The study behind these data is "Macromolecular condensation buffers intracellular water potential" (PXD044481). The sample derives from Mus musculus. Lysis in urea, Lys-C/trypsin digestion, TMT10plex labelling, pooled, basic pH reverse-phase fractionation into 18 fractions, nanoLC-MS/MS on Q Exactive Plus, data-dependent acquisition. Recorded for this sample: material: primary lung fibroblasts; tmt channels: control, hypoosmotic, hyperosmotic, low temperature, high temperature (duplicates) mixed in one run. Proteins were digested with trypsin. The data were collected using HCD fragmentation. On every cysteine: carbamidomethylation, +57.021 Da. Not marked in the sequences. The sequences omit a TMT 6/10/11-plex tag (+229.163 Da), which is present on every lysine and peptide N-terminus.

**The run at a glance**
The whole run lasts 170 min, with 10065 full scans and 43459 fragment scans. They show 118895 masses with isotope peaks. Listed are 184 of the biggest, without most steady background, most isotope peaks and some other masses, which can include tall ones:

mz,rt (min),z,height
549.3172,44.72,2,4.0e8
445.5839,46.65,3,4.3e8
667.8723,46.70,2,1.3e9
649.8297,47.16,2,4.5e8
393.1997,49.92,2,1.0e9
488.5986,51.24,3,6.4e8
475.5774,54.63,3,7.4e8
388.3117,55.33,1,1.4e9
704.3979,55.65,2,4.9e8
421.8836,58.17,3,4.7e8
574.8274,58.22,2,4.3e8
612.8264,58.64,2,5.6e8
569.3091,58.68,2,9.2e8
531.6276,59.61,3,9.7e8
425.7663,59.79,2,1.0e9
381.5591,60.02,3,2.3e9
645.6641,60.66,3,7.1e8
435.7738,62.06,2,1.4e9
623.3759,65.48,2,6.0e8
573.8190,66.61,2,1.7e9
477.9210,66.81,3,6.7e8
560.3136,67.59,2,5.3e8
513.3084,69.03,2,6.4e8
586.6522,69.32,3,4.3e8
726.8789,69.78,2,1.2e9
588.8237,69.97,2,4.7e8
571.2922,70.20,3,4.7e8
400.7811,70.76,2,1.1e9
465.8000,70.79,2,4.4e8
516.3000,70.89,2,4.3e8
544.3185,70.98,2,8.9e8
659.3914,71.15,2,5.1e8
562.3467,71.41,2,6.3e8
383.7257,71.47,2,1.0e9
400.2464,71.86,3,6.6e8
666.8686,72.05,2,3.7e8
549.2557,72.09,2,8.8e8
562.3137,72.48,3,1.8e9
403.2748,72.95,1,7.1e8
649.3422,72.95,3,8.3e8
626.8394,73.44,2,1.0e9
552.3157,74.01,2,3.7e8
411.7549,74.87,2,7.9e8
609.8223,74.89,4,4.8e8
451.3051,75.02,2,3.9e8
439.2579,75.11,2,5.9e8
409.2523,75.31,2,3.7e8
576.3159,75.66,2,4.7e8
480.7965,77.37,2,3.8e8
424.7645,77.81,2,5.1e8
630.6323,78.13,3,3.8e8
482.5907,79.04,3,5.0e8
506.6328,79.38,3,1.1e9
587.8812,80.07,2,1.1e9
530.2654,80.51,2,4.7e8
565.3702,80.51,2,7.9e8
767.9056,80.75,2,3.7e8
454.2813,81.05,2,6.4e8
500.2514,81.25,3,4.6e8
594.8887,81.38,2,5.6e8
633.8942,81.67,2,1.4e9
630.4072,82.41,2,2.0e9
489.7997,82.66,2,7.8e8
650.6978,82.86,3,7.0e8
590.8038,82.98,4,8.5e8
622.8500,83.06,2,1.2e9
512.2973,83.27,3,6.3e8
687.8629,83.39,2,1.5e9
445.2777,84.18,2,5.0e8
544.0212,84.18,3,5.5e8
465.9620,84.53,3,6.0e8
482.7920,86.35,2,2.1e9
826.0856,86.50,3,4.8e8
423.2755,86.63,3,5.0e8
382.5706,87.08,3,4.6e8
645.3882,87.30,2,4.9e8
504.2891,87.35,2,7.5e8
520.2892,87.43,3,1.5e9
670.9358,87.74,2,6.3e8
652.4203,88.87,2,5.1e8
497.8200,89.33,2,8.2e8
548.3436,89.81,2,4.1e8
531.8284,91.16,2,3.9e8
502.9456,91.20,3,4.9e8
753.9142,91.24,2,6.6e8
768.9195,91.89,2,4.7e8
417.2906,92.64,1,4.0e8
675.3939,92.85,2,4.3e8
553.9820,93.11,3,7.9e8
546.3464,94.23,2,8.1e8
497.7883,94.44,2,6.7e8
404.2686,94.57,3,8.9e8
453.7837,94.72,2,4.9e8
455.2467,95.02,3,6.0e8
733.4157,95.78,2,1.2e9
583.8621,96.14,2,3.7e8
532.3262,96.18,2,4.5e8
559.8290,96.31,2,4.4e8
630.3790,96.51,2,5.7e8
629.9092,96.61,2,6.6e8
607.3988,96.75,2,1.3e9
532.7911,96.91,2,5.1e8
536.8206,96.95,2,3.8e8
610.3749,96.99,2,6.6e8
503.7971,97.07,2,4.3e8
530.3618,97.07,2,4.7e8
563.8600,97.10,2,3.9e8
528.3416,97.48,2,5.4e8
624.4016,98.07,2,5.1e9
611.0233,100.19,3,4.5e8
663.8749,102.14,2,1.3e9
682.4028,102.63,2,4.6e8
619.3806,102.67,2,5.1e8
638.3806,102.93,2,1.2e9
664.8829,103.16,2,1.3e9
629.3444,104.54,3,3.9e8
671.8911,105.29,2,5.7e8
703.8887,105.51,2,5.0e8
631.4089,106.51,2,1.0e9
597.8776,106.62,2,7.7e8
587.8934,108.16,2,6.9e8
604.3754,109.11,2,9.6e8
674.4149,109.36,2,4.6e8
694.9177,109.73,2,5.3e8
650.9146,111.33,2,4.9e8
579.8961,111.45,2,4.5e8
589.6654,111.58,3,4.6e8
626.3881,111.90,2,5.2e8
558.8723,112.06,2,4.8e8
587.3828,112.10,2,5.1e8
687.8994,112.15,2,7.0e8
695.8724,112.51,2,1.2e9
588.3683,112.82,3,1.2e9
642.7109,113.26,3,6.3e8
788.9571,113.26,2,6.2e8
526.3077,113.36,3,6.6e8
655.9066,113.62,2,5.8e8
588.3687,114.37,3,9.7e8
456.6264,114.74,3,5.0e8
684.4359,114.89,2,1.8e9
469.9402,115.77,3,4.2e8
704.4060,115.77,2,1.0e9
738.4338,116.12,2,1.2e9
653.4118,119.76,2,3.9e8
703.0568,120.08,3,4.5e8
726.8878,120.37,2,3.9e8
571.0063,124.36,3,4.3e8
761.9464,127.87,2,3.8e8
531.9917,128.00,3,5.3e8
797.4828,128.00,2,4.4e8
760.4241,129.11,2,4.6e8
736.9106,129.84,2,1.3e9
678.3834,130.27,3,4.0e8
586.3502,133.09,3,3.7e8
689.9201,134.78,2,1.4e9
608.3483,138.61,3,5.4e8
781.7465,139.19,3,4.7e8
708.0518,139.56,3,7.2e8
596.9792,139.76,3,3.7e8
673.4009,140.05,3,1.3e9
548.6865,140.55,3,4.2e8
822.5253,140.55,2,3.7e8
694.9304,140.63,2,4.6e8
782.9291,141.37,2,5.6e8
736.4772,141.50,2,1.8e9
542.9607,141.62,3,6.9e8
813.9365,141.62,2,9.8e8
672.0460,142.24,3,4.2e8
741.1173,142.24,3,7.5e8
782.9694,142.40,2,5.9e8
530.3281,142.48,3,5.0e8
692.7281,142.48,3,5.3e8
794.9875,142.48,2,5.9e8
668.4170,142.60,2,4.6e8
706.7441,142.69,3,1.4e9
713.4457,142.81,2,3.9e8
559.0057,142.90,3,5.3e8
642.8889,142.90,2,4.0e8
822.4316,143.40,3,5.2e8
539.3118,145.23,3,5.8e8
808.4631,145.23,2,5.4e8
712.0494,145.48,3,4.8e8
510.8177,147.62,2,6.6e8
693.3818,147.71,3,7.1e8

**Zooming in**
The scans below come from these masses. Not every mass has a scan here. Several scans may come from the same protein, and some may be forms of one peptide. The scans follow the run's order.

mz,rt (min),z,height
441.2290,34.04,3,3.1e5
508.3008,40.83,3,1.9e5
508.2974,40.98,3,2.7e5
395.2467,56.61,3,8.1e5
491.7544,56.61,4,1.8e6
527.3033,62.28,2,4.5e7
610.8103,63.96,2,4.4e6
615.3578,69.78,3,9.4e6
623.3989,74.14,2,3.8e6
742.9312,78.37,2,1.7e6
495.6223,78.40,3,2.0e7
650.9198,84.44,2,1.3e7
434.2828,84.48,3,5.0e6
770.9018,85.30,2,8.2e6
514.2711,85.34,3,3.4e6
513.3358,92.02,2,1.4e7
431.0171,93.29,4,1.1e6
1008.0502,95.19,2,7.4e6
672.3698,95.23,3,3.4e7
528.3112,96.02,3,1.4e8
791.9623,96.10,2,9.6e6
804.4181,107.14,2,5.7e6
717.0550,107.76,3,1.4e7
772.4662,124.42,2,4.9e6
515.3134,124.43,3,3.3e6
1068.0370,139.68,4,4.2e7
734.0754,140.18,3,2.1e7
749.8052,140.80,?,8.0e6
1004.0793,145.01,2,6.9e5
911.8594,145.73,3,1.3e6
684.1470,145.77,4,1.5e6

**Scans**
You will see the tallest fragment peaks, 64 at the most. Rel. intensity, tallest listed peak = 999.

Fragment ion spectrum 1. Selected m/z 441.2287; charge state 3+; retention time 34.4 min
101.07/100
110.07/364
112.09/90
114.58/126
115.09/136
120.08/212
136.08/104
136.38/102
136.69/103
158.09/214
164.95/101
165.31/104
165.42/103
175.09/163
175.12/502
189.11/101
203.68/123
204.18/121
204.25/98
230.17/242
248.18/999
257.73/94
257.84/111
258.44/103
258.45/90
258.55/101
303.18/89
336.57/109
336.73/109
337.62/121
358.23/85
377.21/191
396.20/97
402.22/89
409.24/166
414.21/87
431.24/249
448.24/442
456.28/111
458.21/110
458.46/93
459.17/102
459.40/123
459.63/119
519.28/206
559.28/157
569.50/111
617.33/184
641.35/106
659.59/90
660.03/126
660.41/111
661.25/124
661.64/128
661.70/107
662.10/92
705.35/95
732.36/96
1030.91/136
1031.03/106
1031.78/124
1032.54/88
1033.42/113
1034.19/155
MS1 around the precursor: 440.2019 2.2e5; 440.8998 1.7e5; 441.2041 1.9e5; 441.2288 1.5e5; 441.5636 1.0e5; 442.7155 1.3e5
Labelled peaks: 101.07 (imm(Q)), 112.09 (imm(R-NH3)), 158.09 (y1-NH3), 175.12 (y1), 230.17 (intact tag), 303.18 (y2), 377.21 (b1), 414.21 (y3-NH3), 431.24 (y3), 448.24 (b2), 519.28 (b3), 617.33 (y5), 641.35 (b5-CH4SO), 705.35 (b5), 732.36 (y6)
Leading candidate: M[Oxidation]AAADSVQQR
Match confidence: 99%

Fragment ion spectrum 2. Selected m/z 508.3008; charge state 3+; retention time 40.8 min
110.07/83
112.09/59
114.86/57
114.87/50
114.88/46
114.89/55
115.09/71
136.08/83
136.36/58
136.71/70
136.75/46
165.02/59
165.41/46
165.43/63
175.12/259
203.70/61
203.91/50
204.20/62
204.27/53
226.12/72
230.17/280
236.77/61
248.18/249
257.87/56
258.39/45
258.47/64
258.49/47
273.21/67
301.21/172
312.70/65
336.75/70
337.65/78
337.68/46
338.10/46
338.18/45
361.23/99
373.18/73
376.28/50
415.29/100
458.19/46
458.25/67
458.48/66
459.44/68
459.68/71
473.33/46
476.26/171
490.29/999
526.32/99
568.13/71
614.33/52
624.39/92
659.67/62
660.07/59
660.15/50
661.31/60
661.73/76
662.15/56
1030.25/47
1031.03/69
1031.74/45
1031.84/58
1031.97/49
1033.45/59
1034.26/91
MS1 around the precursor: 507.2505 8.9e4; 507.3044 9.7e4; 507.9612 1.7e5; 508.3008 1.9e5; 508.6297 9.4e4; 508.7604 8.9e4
Labelled peaks: 112.09 (imm(R-NH3)), 175.12 (y1), 230.17 (intact tag), 273.21 (a1), 301.21 (b1), 312.70 (y5(2+)), 361.23 (y6(2+)), 526.32 (b3), 624.39 (y5)
Leading candidate: APQTSSPPPVRR isolated at M+1
Match confidence: 45%

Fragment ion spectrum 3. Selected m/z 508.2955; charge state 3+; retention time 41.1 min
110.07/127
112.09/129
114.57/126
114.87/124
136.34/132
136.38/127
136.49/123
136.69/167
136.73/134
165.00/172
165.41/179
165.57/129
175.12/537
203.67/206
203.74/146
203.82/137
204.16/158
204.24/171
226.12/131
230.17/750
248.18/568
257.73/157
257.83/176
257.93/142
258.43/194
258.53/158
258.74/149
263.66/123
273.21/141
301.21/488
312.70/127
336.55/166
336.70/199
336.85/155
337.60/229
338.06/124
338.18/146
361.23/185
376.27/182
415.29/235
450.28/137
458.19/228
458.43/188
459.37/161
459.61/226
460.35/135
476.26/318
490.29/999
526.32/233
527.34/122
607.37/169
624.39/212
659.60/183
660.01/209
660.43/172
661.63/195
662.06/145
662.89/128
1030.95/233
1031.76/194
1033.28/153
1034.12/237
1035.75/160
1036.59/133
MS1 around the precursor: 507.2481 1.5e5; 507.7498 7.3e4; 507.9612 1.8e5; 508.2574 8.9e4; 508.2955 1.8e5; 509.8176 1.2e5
Labelled peaks: 112.09 (imm(R-NH3)), 175.12 (y1), 230.17 (intact tag), 273.21 (a1), 301.21 (b1), 312.70 (y5(2+)), 361.23 (y6(2+)), 526.32 (b3), 527.34 (y4), 607.37 (y5-NH3), 624.39 (y5)
Leading candidate: APQTSSPPPVRR isolated at M+1
Match confidence: 99%

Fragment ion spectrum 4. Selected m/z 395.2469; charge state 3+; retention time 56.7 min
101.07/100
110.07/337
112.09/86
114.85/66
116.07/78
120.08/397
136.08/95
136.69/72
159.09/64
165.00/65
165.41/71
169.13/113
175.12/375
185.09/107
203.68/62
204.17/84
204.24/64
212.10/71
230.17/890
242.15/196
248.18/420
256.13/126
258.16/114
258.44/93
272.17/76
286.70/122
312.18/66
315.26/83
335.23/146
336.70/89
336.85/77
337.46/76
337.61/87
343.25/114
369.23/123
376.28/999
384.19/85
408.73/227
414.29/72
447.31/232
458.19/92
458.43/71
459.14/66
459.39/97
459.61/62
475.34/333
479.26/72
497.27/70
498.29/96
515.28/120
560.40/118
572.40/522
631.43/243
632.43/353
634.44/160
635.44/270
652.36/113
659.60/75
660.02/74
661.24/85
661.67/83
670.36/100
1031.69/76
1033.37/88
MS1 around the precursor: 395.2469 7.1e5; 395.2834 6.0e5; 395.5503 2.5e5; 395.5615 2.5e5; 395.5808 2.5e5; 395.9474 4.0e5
Labelled peaks: no assignments
Leading candidate: no reliable match

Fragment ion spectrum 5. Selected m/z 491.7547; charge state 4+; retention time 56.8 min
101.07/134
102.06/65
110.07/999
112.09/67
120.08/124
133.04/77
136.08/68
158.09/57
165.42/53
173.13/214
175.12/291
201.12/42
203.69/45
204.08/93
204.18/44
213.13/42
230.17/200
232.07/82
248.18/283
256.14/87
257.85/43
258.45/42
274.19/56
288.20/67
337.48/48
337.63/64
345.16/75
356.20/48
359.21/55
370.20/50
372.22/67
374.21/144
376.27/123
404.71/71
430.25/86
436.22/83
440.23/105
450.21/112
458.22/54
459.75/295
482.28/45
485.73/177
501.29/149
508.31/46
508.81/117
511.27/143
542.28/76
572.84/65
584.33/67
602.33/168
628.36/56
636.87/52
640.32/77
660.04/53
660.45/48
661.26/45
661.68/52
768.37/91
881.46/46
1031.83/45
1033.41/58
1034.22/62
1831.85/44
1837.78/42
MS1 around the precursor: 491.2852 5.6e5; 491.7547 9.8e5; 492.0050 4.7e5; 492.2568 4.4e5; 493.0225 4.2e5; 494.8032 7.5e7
Labelled peaks: 101.07 (imm(Q)), 102.06 (imm(E)), 110.07 (imm(H)), 112.09 (imm(R-NH3)), 133.04 (imm(C(cam))), 158.09 (y1-NH3), 175.12 (y1), 204.08 (CA-CO internal), 230.17 (intact tag), 232.07 (CA internal), 256.14 (y4(2+)), 345.16 (CAL internal), 356.20 (y3-H2O), 359.21 (b1), 370.20 (b5(2+)), 374.21 (y3), 430.25 (b2), 450.21 (b6(2+)), 485.73 (b7(2+)), 501.29 (b3), 511.27 (y4), 542.28 (b8(2+)), 584.33 (b4-H2O), 602.33 (b4), 640.32 (y5), 768.37 (y6), 881.46 (y7)
Leading candidate: EAATHCALLQEHAQR
Match confidence: 99%

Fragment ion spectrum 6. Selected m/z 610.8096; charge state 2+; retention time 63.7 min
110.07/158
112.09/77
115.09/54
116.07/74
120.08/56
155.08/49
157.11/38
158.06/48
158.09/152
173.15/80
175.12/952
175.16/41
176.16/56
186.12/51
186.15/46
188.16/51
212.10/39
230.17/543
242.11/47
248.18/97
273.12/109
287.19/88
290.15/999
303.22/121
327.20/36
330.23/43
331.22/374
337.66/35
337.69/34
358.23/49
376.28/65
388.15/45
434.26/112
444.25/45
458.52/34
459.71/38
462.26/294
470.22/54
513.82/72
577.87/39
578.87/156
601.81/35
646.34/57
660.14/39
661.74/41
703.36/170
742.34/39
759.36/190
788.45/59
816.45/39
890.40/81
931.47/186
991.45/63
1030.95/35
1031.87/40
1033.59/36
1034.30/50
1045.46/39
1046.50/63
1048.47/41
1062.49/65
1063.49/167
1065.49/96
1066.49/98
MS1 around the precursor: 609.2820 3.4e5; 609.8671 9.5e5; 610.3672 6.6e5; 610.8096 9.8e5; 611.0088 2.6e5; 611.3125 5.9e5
Labelled peaks: 112.09 (imm(R-NH3)), 157.11 (y1-H2O), 158.09 (y1-NH3), 175.12 (y1), 230.17 (intact tag), 242.11 (PSG internal), 273.12 (y2-NH3), 290.15 (y2), 303.22 (a1), 331.22 (b1), 388.15 (y3-NH3), 434.26 (a2), 444.25 (b2-H2O), 462.26 (b2), 470.22 (PSGLD internal), 601.81 (p-H2O(2+)), 646.34 (b4), 703.36 (b5), 742.34 (y7-NH3), 759.36 (y7), 788.45 (a6), 816.45 (b6), 890.40 (y8), 931.47 (b7), 1046.50 (b8)
Leading candidate: TMPSGLDDR
Match confidence: 99%

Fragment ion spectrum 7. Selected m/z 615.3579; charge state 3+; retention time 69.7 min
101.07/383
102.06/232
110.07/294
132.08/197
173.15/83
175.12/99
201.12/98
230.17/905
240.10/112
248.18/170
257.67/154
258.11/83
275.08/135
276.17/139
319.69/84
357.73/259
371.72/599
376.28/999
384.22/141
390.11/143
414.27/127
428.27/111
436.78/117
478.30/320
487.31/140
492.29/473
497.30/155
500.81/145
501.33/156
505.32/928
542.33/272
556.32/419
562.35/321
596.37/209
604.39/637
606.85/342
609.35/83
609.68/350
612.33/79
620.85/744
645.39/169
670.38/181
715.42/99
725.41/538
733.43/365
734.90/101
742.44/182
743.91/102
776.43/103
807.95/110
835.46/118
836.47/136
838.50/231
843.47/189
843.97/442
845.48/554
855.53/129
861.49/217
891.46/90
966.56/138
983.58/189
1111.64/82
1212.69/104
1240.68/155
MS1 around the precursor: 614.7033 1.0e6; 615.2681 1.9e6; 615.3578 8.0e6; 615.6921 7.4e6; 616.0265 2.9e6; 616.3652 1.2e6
Labelled peaks: 101.07 (imm(Q)), 102.06 (imm(E)), 230.17 (intact tag), 240.10 (QE-H2O internal), 257.67 (b2(2+)), 258.11 (QE internal), 371.72 (b4(2+)), 376.28 (y1), 428.27 (b5(2+)), 487.31 (y2-H2O), 492.29 (b6(2+)), 497.30 (b2-NH3), 505.32 (y2), 556.32 (b7(2+)), 596.37 (b3-NH3), 604.39 (y3), 609.35 (p-H2O(3+)), 609.68 (p-NH3(3+)), 612.33 (b8-NH3(2+)), 620.85 (b8(2+)), 670.38 (b9(2+)), 715.42 (y4-H2O), 725.41 (b4-NH3), 733.43 (y4), 734.90 (b10(2+)), 742.44 (b4), 838.50 (b5-NH3), 843.47 (y5-H2O), 855.53 (b5), 861.49 (y5), 966.56 (b6-NH3), 983.58 (b6), 1111.64 (b7), 1212.69 (a8), 1240.68 (b8)
Leading candidate: QRVELQQEVEK
Match confidence: 98%

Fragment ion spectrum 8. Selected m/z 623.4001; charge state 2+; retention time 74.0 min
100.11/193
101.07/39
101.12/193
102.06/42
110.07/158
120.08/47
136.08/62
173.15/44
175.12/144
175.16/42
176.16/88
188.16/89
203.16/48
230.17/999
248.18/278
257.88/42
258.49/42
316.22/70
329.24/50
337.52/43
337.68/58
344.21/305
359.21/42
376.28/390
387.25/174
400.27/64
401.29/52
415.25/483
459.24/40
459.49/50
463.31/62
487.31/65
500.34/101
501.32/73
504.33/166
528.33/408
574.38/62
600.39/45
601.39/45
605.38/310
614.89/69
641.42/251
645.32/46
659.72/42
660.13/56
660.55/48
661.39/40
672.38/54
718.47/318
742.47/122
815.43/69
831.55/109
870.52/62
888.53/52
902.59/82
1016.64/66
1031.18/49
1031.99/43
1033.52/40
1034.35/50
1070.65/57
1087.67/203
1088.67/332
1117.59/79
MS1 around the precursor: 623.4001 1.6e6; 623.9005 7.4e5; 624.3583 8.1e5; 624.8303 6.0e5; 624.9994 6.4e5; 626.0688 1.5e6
Labelled peaks: 101.07 (imm(Q)), 230.17 (intact tag), 316.22 (a1), 344.21 (b1), 376.28 (y1), 387.25 (a2), 415.25 (b2), 487.31 (y2-NH3), 500.34 (a3), 504.33 (y2), 528.33 (b3), 605.38 (y3), 614.89 (p-NH3(2+)), 641.42 (b4), 718.47 (y4), 742.47 (b5), 831.55 (y5), 870.52 (b6), 902.59 (y6)
Leading candidate: NAILTQK
Match confidence: 99%

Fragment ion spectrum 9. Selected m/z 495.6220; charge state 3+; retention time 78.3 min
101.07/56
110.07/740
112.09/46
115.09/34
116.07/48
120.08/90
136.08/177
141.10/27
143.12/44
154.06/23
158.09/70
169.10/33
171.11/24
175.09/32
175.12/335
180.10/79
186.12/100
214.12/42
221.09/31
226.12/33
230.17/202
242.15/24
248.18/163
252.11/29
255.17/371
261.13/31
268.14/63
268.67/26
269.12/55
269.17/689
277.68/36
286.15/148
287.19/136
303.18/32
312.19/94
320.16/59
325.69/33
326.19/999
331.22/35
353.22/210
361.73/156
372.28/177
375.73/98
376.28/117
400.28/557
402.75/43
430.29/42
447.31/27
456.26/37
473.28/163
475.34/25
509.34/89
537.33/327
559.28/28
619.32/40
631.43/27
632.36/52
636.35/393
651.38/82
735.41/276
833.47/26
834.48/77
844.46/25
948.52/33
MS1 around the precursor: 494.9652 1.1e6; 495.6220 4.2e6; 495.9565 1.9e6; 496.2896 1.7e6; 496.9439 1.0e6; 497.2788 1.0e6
Labelled peaks: 101.07 (imm(Q)), 110.07 (imm(H)), 112.09 (imm(R-NH3)), 136.08 (imm(Y)), 143.12 (GI-CO internal), 158.09 (y1-NH3), 171.11 (GI internal), 175.12 (y1), 186.12 (NV-CO internal), 214.12 (NV internal), 221.09 (YG internal), 230.17 (intact tag), 242.15 (IQ internal), 252.11 (HN internal), 269.17 (b3(2+)), 286.15 (y2-NH3), 287.19 (b1), 303.18 (y2), 320.16 (VYG internal), 326.19 (b4(2+)), 372.28 (a2), 375.73 (b5(2+)), 400.28 (b2), 456.26 (y4-NH3), 473.28 (y4), 509.34 (a3), 537.33 (b3), 619.32 (y5-NH3), 636.35 (y5), 651.38 (b4), 735.41 (y6), 834.48 (y7), 948.52 (y8)
Leading candidate: GLHNVVYGIQR
Match confidence: 99%

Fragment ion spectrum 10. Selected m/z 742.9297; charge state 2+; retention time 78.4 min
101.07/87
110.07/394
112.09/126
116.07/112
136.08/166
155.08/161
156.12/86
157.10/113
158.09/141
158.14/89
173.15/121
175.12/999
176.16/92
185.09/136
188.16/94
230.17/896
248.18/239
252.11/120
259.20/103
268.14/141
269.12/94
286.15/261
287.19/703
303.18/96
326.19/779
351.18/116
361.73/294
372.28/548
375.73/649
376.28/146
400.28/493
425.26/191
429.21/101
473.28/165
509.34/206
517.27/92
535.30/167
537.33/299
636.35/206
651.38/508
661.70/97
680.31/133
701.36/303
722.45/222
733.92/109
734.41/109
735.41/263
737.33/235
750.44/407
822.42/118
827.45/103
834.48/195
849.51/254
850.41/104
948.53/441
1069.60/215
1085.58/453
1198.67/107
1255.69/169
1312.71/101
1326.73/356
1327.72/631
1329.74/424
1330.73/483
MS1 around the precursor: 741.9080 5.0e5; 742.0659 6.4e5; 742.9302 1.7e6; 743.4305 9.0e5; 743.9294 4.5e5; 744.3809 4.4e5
Same neutral mass as scan 9, in a different charge state and at about the same time. Shared peaks include that scan's b5(2+), y1, y2, y4, y5, y6, y7 and y8.
Labelled peaks: 101.07 (imm(Q)), 110.07 (imm(H)), 112.09 (imm(R-NH3)), 136.08 (imm(Y)), 158.09 (y1-NH3), 175.12 (y1), 230.17 (intact tag), 252.11 (HN internal), 259.20 (a1), 286.15 (y2-NH3), 287.19 (b1), 303.18 (y2), 372.28 (a2), 375.73 (b5(2+)), 400.28 (b2), 425.26 (b6(2+)), 473.28 (y4), 509.34 (a3), 535.30 (b8(2+)), 537.33 (b3), 636.35 (y5), 651.38 (b4), 722.45 (a5), 733.92 (p-H2O(2+)), 734.41 (p-NH3(2+)), 735.41 (y6), 750.44 (b5), 834.48 (y7), 849.51 (b6), 948.53 (y8), 1069.60 (b8), 1085.58 (y9), 1198.67 (y10)
Leading candidate: GLHNVVYGIQR
Match confidence: 99%

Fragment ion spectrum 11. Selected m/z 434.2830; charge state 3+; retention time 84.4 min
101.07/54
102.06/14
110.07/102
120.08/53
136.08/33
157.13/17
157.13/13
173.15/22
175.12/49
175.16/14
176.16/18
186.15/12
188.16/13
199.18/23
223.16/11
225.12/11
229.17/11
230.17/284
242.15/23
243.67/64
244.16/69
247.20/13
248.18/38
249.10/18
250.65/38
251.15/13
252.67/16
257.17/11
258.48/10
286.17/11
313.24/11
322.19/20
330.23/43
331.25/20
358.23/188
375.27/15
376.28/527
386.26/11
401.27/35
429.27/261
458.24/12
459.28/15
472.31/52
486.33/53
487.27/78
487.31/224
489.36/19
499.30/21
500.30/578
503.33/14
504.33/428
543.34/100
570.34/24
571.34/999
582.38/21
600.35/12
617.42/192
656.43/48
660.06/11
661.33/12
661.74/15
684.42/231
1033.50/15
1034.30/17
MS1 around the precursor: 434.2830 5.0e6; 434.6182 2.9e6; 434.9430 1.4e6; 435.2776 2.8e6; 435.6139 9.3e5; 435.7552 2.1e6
Labelled peaks: 101.07 (imm(Q)), 230.17 (intact tag), 242.15 (LQ internal), 244.16 (y2-NH3(2+)), 252.67 (y2(2+)), 330.23 (a1), 358.23 (b1), 376.28 (y1), 401.27 (y5(2+)), 429.27 (b2), 472.31 (y7(2+)), 486.33 (y2-H2O), 487.31 (y2-NH3), 500.30 (b3), 504.33 (y2), 543.34 (a4), 571.34 (b4), 617.42 (y3), 656.43 (a5), 684.42 (b5)
Leading candidate: QAAAILQK
Match confidence: 99%

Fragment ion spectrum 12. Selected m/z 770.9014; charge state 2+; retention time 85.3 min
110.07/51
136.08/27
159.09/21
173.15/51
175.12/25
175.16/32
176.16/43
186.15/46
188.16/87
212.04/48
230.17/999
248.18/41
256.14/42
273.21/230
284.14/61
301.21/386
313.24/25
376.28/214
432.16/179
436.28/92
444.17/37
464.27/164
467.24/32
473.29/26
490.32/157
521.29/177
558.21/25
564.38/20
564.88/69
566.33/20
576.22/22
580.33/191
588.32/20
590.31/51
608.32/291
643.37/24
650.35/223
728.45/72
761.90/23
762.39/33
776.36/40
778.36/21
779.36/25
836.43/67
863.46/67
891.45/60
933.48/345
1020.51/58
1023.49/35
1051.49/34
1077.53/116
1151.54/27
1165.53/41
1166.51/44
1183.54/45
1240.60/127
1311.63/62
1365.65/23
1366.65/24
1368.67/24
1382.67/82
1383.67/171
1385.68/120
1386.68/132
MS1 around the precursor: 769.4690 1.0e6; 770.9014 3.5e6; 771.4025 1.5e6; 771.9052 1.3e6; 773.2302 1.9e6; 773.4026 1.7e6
Labelled peaks: 136.08 (imm(Y)), 159.09 (imm(W)), 230.17 (intact tag), 256.14 (PW-CO internal), 273.21 (a1), 284.14 (PW internal), 301.21 (b1), 376.28 (y1), 436.28 (a2), 444.17 (PWC internal), 464.27 (b2), 467.24 (y5(2+)), 473.29 (y2-NH3), 490.32 (y2), 521.29 (b3), 558.21 (PWCN internal), 580.33 (a4), 590.31 (b4-H2O), 608.32 (b4), 650.35 (y3), 761.90 (p-H2O(2+)), 762.39 (p-NH3(2+)), 836.43 (y4), 863.46 (a6), 891.45 (b6), 933.48 (y5), 1020.51 (y6), 1023.49 (a7), 1051.49 (b7), 1077.53 (y7), 1165.53 (b8), 1240.60 (y8)
Leading candidate: AYGSPWCNK
Match confidence: 99%

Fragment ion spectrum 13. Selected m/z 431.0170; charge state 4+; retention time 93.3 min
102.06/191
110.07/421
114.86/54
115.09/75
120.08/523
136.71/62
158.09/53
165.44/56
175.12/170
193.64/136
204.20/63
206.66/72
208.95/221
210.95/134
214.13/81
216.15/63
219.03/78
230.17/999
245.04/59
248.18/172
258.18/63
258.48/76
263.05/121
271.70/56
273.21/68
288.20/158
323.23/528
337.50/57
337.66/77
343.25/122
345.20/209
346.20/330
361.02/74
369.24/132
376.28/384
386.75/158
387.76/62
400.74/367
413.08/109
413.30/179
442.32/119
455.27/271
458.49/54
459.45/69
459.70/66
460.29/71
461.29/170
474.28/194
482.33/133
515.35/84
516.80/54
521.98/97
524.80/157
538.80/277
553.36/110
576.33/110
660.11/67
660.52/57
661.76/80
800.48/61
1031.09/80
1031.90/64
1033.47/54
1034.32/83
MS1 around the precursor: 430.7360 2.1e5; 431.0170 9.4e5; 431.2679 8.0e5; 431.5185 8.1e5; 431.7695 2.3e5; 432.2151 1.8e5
Labelled peaks: 102.06 (imm(E)), 120.08 (imm(F)), 193.64 (b1(2+)), 230.17 (intact tag), 258.18 (y2-NH3(2+)), 323.23 (y3(2+)), 376.28 (y1), 387.76 (y4(2+)), 400.74 (b5(2+)), 461.29 (y5(2+)), 474.28 (b6(2+)), 482.33 (b2-NH3), 515.35 (y2-NH3), 516.80 (y6-H2O(2+)), 538.80 (b7(2+)), 553.36 (b3-NH3), 576.33 (y7(2+)), 800.48 (b5)
Leading candidate: RLATEFELRK
Match confidence: 99%

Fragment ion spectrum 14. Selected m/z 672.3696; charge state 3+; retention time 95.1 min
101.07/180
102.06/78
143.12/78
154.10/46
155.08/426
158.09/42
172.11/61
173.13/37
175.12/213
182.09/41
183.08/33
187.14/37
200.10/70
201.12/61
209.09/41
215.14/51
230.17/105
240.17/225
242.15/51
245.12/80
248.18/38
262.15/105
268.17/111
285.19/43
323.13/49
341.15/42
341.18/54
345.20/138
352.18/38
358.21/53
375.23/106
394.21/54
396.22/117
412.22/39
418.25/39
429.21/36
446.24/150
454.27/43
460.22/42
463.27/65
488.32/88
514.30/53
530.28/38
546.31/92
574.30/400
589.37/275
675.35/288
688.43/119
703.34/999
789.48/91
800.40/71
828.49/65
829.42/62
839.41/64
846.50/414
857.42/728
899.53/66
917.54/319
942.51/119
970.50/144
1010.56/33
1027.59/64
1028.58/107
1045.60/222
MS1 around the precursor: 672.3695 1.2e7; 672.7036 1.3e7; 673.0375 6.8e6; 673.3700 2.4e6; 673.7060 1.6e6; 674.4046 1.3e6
Labelled peaks: 101.07 (imm(Q)), 102.06 (imm(E)), 155.08 (PG internal), 158.09 (y1-NH3), 172.11 (QA-CO internal), 173.13 (TV-CO internal), 175.12 (y1), 187.14 (TI-CO internal), 200.10 (QA internal), 201.12 (TV internal), 215.14 (TI internal), 230.17 (intact tag), 242.15 (IQ internal), 245.12 (y2-NH3), 262.15 (y2), 268.17 (PGI internal), 345.20 (b1), 358.21 (y3-NH3), 375.23 (y3), 396.22 (PGIQ internal), 418.25 (a2), 446.24 (b2), 488.32 (y4), 514.30 (y10-H2O(2+)), 546.31 (a3), 574.30 (b3), 589.37 (y5), 675.35 (a4), 688.43 (y6), 703.34 (b4), 789.48 (y7), 800.40 (b5), 828.49 (y8-H2O), 829.42 (a6), 839.41 (b6-H2O), 846.50 (y8), 857.42 (b6), 899.53 (y9-H2O), 917.54 (y9), 942.51 (a7), 970.50 (b7), 1027.59 (y10-H2O), 1028.58 (y10-NH3), 1045.60 (y10)
Leading candidate: DTQEPGIQAGTVTIISR
Match confidence: 99%

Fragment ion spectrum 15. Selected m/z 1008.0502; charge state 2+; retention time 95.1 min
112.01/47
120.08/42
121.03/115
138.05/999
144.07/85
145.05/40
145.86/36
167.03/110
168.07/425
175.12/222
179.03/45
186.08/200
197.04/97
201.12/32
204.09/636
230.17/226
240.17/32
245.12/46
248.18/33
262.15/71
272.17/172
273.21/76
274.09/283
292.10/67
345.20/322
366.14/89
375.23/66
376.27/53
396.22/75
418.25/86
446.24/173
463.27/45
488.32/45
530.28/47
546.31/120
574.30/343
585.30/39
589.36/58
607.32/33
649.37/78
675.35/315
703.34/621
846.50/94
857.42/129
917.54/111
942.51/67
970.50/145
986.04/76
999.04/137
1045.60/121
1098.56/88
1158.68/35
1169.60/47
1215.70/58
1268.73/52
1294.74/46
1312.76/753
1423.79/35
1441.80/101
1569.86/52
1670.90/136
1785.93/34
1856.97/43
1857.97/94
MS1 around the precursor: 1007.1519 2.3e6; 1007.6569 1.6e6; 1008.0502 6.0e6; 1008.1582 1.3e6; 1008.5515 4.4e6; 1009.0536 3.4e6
The same neutral mass as scan 14, at another charge and at about the same time. Shared peaks include scan 14's y1, y2, y3, y4, y5, y8, y9 and y10.
Labelled peaks: 175.12 (y1), 201.12 (TV internal), 230.17 (intact tag), 245.12 (y2-NH3), 262.15 (y2), 345.20 (b1), 375.23 (y3), 396.22 (PGIQ internal), 418.25 (a2), 446.24 (b2), 488.32 (y4), 546.31 (a3), 574.30 (b3), 589.36 (y5), 675.35 (a4), 703.34 (b4), 846.50 (y8), 857.42 (b6), 917.54 (y9), 942.51 (a7), 970.50 (b7), 999.04 (p-H2O(2+)), 1045.60 (y10), 1098.56 (b8), 1158.68 (y11), 1169.60 (b9), 1215.70 (y12), 1294.74 (y13-H2O), 1312.76 (y13), 1423.79 (y14-H2O), 1441.80 (y14), 1569.86 (y15), 1670.90 (y16)
Leading candidate: DTQEPGIQAGTVTIISR
Match confidence: 99%

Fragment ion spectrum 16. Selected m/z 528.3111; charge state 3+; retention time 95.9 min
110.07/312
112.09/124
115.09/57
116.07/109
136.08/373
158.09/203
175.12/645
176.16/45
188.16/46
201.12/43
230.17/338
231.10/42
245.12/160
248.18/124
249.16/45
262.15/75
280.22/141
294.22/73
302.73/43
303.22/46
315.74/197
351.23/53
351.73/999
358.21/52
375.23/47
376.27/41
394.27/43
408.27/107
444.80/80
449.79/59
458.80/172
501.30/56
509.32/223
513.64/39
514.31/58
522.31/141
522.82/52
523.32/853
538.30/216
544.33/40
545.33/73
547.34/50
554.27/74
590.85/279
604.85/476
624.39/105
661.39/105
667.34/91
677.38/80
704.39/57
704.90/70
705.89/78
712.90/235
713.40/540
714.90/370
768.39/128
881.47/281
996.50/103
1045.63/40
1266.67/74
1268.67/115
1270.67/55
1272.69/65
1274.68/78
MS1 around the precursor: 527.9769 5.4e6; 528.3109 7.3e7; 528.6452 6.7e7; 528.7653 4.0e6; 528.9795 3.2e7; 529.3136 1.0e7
Labelled peaks: 112.09 (imm(R-NH3)), 136.08 (imm(Y)), 158.09 (y1-NH3), 175.12 (y1), 201.12 (LS internal), 230.17 (intact tag), 231.10 (TE internal), 245.12 (y2-NH3), 262.15 (y2), 294.22 (b1(2+)), 351.73 (b2(2+)), 358.21 (y3-NH3), 375.23 (y3), 408.27 (b3(2+)), 449.79 (b4-H2O(2+)), 458.80 (b4(2+)), 514.31 (b5-H2O(2+)), 522.31 (p-H2O(3+)), 523.32 (b5(2+)), 538.30 (y4), 604.85 (b6(2+)), 661.39 (b7(2+)), 667.34 (y5), 768.39 (y6), 881.47 (y7), 996.50 (y8), 1045.63 (b5)
Leading candidate: KDLTEYLSR
Match confidence: 99%

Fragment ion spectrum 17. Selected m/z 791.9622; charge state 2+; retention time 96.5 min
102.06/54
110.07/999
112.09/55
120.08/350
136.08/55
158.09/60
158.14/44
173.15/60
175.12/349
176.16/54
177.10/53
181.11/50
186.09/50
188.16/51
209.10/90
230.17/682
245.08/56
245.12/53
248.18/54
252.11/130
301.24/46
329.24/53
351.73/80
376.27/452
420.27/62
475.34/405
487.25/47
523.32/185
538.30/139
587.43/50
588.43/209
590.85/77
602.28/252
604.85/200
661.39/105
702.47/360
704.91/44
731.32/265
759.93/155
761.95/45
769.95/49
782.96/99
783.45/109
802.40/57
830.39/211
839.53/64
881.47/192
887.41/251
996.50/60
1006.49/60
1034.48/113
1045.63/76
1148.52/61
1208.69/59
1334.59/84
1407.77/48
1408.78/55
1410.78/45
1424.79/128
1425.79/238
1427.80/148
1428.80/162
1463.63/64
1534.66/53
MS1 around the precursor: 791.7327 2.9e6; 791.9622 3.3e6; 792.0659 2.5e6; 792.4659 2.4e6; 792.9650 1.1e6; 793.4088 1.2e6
Same neutral mass as scan 16, in a different charge state. Shared peaks include scan 16's b5, b5(2+), b6(2+), b7(2+), y1, y4, y7 and y8.
Labelled peaks: 102.06 (imm(E)), 112.09 (imm(R-NH3)), 136.08 (imm(Y)), 158.09 (y1-NH3), 175.12 (y1), 230.17 (intact tag), 245.12 (y2-NH3), 523.32 (b5(2+)), 538.30 (y4), 587.43 (b1), 604.85 (b6(2+)), 661.39 (b7(2+)), 704.91 (b8(2+)), 782.96 (p-H2O(2+)), 783.45 (p-NH3(2+)), 881.47 (y7), 996.50 (y8), 1045.63 (b5), 1208.69 (b6)
Leading candidate: KDLTEYLSR
Match confidence: 99%

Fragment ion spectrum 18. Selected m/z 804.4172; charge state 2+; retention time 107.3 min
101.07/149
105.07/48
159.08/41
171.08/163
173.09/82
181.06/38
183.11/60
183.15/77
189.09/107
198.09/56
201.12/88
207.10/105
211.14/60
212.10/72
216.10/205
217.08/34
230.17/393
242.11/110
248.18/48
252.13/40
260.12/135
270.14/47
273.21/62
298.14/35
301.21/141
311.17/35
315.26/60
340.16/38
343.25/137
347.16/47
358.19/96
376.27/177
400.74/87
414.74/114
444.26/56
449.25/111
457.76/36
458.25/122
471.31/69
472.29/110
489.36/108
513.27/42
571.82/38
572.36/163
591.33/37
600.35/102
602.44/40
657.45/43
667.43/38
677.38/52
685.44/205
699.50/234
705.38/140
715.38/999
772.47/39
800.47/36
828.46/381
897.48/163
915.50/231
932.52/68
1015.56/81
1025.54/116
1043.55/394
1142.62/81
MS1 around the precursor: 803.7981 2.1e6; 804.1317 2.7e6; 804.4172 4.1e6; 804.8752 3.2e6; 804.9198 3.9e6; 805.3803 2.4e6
Labelled peaks: 101.07 (imm(Q)), 159.08 (SA internal), 173.09 (AT internal), 183.11 (IS-H2O internal), 189.09 (y2-H2O), 198.09 (SQ-H2O internal), 201.12 (IS internal), 207.10 (y2), 216.10 (SQ internal), 230.17 (intact tag), 260.12 (y3-H2O), 315.26 (a1), 343.25 (b1), 347.16 (y4-H2O), 472.29 (b2), 572.36 (a3), 600.35 (b3), 715.38 (b4), 800.47 (a5), 828.46 (b5), 897.48 (b6-H2O), 915.50 (b6), 1015.56 (a7), 1025.54 (b7-H2O), 1043.55 (b7), 1142.62 (b8)
Leading candidate: LEQDISQVTSATS
Match confidence: 99%

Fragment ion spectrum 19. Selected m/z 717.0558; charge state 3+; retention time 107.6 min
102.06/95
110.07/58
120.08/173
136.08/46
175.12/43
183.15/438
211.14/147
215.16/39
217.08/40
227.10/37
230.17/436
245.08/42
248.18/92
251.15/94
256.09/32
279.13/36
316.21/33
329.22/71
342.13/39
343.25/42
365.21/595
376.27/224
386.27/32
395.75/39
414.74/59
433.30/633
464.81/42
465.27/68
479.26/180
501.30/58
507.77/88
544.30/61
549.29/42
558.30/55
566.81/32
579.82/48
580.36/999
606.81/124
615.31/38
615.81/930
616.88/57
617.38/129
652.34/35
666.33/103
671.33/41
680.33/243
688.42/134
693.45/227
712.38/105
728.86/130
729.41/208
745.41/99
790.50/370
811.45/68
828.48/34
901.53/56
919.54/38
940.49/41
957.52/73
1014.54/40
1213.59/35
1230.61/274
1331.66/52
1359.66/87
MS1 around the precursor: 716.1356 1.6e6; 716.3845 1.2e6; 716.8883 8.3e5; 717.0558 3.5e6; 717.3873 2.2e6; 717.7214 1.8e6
Labelled peaks: 102.06 (imm(E)), 120.08 (imm(F)), 183.15 (PI-CO internal), 211.14 (PI internal), 217.08 (TD internal), 227.10 (EP internal), 230.17 (intact tag), 245.08 (DE internal), 251.15 (b2(2+)), 342.13 (DEP internal), 365.21 (b4(2+)), 376.27 (y1), 386.27 (b1), 395.75 (y5(2+)), 414.74 (b5(2+)), 433.30 (y2), 479.26 (b6(2+)), 501.30 (b2), 507.77 (b7(2+)), 549.29 (b8-H2O(2+)), 558.30 (b8(2+)), 580.36 (y3), 606.81 (b9-H2O(2+)), 615.81 (b9(2+)), 652.34 (y10-H2O(2+)), 671.33 (b10-H2O(2+)), 680.33 (b10(2+)), 693.45 (y4), 712.38 (b4-NH3), 728.86 (b11(2+)), 729.41 (b4), 790.50 (y5), 811.45 (b5-NH3), 828.48 (b5), 901.53 (y6-H2O), 919.54 (y6), 940.49 (b6-NH3), 957.52 (b6), 1014.54 (b7), 1213.59 (b9-NH3), 1230.61 (b9), 1331.66 (a10), 1359.66 (b10)
Leading candidate: RDLDVEGTDEPIFGK
Match confidence: 99%

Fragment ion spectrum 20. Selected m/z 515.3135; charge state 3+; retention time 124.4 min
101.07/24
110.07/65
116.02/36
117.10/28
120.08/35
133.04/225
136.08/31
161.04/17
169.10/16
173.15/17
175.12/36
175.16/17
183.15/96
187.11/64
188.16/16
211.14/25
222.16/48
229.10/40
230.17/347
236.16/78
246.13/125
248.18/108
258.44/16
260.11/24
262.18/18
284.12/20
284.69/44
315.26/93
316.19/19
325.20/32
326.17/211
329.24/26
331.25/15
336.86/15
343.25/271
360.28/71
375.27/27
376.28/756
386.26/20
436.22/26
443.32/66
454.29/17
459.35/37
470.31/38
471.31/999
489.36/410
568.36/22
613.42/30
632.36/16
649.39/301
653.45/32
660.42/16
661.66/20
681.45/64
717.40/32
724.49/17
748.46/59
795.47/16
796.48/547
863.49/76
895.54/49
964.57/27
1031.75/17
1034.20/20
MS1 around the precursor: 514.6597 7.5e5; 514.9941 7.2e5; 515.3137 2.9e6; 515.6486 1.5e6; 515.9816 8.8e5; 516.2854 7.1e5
Labelled peaks: 101.07 (imm(Q)), 133.04 (imm(C(cam))), 183.15 (PL-CO internal), 211.14 (PL internal), 230.17 (intact tag), 260.11 (VC internal), 315.26 (a1), 325.20 (y3(2+)), 326.17 (PLD internal), 343.25 (b1), 376.28 (y1), 443.32 (a2), 454.29 (b2-NH3), 471.31 (b2), 489.36 (y2), 568.36 (b3), 632.36 (y3-NH3), 649.39 (y3), 653.45 (a4), 681.45 (b4), 748.46 (y4), 796.48 (b5), 863.49 (y5), 895.54 (b6)
Leading candidate: IQPLDVCIK
Match confidence: 99%

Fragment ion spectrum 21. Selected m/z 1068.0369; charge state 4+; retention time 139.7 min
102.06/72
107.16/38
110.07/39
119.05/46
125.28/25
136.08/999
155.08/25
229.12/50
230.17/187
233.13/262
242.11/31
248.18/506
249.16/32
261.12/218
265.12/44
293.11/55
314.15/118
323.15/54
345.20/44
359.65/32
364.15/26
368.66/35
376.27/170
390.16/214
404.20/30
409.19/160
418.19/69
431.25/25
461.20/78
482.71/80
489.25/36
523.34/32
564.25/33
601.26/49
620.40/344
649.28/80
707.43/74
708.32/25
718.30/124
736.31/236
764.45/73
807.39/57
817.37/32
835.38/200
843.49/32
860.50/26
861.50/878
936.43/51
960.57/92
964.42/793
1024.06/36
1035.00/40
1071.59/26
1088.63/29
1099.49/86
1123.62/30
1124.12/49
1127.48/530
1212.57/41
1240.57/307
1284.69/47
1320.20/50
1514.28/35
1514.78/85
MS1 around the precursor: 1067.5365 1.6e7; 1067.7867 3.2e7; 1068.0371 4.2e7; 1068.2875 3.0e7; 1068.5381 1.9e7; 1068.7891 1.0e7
Labelled peaks: no assignments
Leading candidate: no peptide assigned

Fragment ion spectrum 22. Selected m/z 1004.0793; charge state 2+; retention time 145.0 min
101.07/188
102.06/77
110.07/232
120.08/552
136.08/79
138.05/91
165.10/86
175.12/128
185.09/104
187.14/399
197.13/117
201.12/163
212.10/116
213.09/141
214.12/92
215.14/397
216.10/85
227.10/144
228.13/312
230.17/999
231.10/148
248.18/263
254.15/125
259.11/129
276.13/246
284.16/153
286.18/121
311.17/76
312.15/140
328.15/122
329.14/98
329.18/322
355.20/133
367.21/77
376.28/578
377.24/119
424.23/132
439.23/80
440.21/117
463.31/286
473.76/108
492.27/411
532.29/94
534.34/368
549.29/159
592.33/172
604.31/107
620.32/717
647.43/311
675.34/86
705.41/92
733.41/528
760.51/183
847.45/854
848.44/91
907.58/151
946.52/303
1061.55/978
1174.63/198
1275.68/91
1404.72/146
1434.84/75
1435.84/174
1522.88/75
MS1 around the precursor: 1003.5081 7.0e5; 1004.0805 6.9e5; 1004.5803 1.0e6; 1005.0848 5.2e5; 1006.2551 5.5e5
Labelled peaks: no assignments
Leading candidate: unknown

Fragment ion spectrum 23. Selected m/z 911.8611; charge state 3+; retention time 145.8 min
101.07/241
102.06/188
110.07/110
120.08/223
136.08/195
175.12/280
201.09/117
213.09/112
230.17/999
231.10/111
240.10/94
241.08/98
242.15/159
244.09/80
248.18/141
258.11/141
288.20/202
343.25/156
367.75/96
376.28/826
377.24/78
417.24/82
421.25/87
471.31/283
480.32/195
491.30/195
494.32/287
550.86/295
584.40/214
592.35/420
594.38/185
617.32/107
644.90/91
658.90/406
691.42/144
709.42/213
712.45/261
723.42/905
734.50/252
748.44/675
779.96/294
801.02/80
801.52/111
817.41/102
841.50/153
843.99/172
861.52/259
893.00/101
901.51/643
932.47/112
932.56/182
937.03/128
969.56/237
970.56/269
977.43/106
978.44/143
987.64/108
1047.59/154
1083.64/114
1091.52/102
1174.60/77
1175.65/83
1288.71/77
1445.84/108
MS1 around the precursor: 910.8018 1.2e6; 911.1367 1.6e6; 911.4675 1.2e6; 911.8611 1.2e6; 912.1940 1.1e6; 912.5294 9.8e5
Labelled peaks: 101.07 (imm(Q)), 102.06 (imm(E)), 120.08 (imm(F)), 230.17 (intact tag), 242.15 (LQ internal), 244.09 (QD internal), 367.75 (b2(2+)), 376.28 (y1), 377.24 (b1), 491.30 (y2), 494.32 (b5(2+)), 550.86 (b6(2+)), 592.35 (y3), 594.38 (b7(2+)), 658.90 (b8(2+)), 691.42 (y4), 723.42 (b9(2+)), 734.50 (b2), 748.44 (y5), 779.96 (b10(2+)), 843.99 (b11(2+)), 861.52 (y6), 893.00 (b12-NH3(2+)), 901.51 (b12(2+)), 932.56 (y7), 937.03 (b13(2+)), 987.64 (b5), 1047.59 (y8), 1175.65 (y9), 1445.84 (b9)
Leading candidate: FKPGVISEELQDALGVTDK
Match confidence: 99%

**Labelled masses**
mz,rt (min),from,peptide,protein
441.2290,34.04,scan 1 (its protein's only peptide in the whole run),M[Oxidation]AAADSVQQR,Srrm1 (rests on one peptide)
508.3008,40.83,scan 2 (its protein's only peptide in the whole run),APQTSSPPPVRR isolated at M+1 (only a guess),"Srrm1, if the peptide is right (rests on one peptide)"
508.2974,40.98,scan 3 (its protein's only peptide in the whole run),APQTSSPPPVRR isolated at M+1,Srrm1 (rests on one peptide)
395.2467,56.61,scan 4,not assigned,-
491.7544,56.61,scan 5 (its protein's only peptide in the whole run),EAATHCALLQEHAQR,Szt2 (rests on one peptide)
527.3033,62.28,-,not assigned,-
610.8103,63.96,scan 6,TMPSGLDDR,Dock1
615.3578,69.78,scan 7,QRVELQQEVEK,Mafk
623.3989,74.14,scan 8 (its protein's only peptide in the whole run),NAILTQK,Fmo2 (rests on one peptide)
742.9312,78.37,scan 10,GLHNVVYGIQR,Cnot1
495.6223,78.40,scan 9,GLHNVVYGIQR,Cnot1
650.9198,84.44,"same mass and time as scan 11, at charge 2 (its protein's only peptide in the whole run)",QAAAILQK,Hyi (rests on one peptide)
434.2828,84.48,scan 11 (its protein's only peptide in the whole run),QAAAILQK,Hyi (rests on one peptide)
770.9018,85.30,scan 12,AYGSPWCNK,Cnot1
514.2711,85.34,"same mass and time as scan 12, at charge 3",AYGSPWCNK,Cnot1
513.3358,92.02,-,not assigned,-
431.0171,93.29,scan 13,RLATEFELRK,Cnot1
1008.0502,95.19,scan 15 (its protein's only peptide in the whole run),DTQEPGIQAGTVTIISR,Nectin2 (rests on one peptide)
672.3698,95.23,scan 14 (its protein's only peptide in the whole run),DTQEPGIQAGTVTIISR,Nectin2 (rests on one peptide)
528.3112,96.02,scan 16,KDLTEYLSR,Hnrnpdl
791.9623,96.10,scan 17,KDLTEYLSR,Hnrnpdl
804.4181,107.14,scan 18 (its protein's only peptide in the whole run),LEQDISQVTSATS,UPF0449 protein C19orf25 homolog (Q9D7E4) (rests on one peptide)
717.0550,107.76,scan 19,RDLDVEGTDEPIFGK,Mtrex
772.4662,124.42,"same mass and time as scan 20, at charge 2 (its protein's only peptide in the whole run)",IQPLDVCIK,Pogz (rests on one peptide)
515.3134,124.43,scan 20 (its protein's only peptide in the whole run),IQPLDVCIK,Pogz (rests on one peptide)
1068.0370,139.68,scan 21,not assigned,-
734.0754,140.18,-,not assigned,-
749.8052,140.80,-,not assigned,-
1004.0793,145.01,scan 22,not assigned,-
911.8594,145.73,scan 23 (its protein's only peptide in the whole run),FKPGVISEELQDALGVTDK,Zcchc8 (rests on one peptide)
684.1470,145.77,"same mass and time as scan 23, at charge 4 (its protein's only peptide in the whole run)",FKPGVISEELQDALGVTDK,Zcchc8 (rests on one peptide)

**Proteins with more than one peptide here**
- Scans 1 and 3: 2 peptides of Serine/arginine repetitive matrix protein 1 (Srrm1, Q52KI8). These scans cover residues 471-480 and 709-720 of its 946 residues. Scan 2 may belong here too.
- Scans 9, 10, 12 and 13: 3 peptides of CCR4-NOT transcription complex subunit 1 (Cnot1, Q6ZQ08). These scans cover residues 373-383, 1521-1530 and 1699-1707 of its 2375 residues.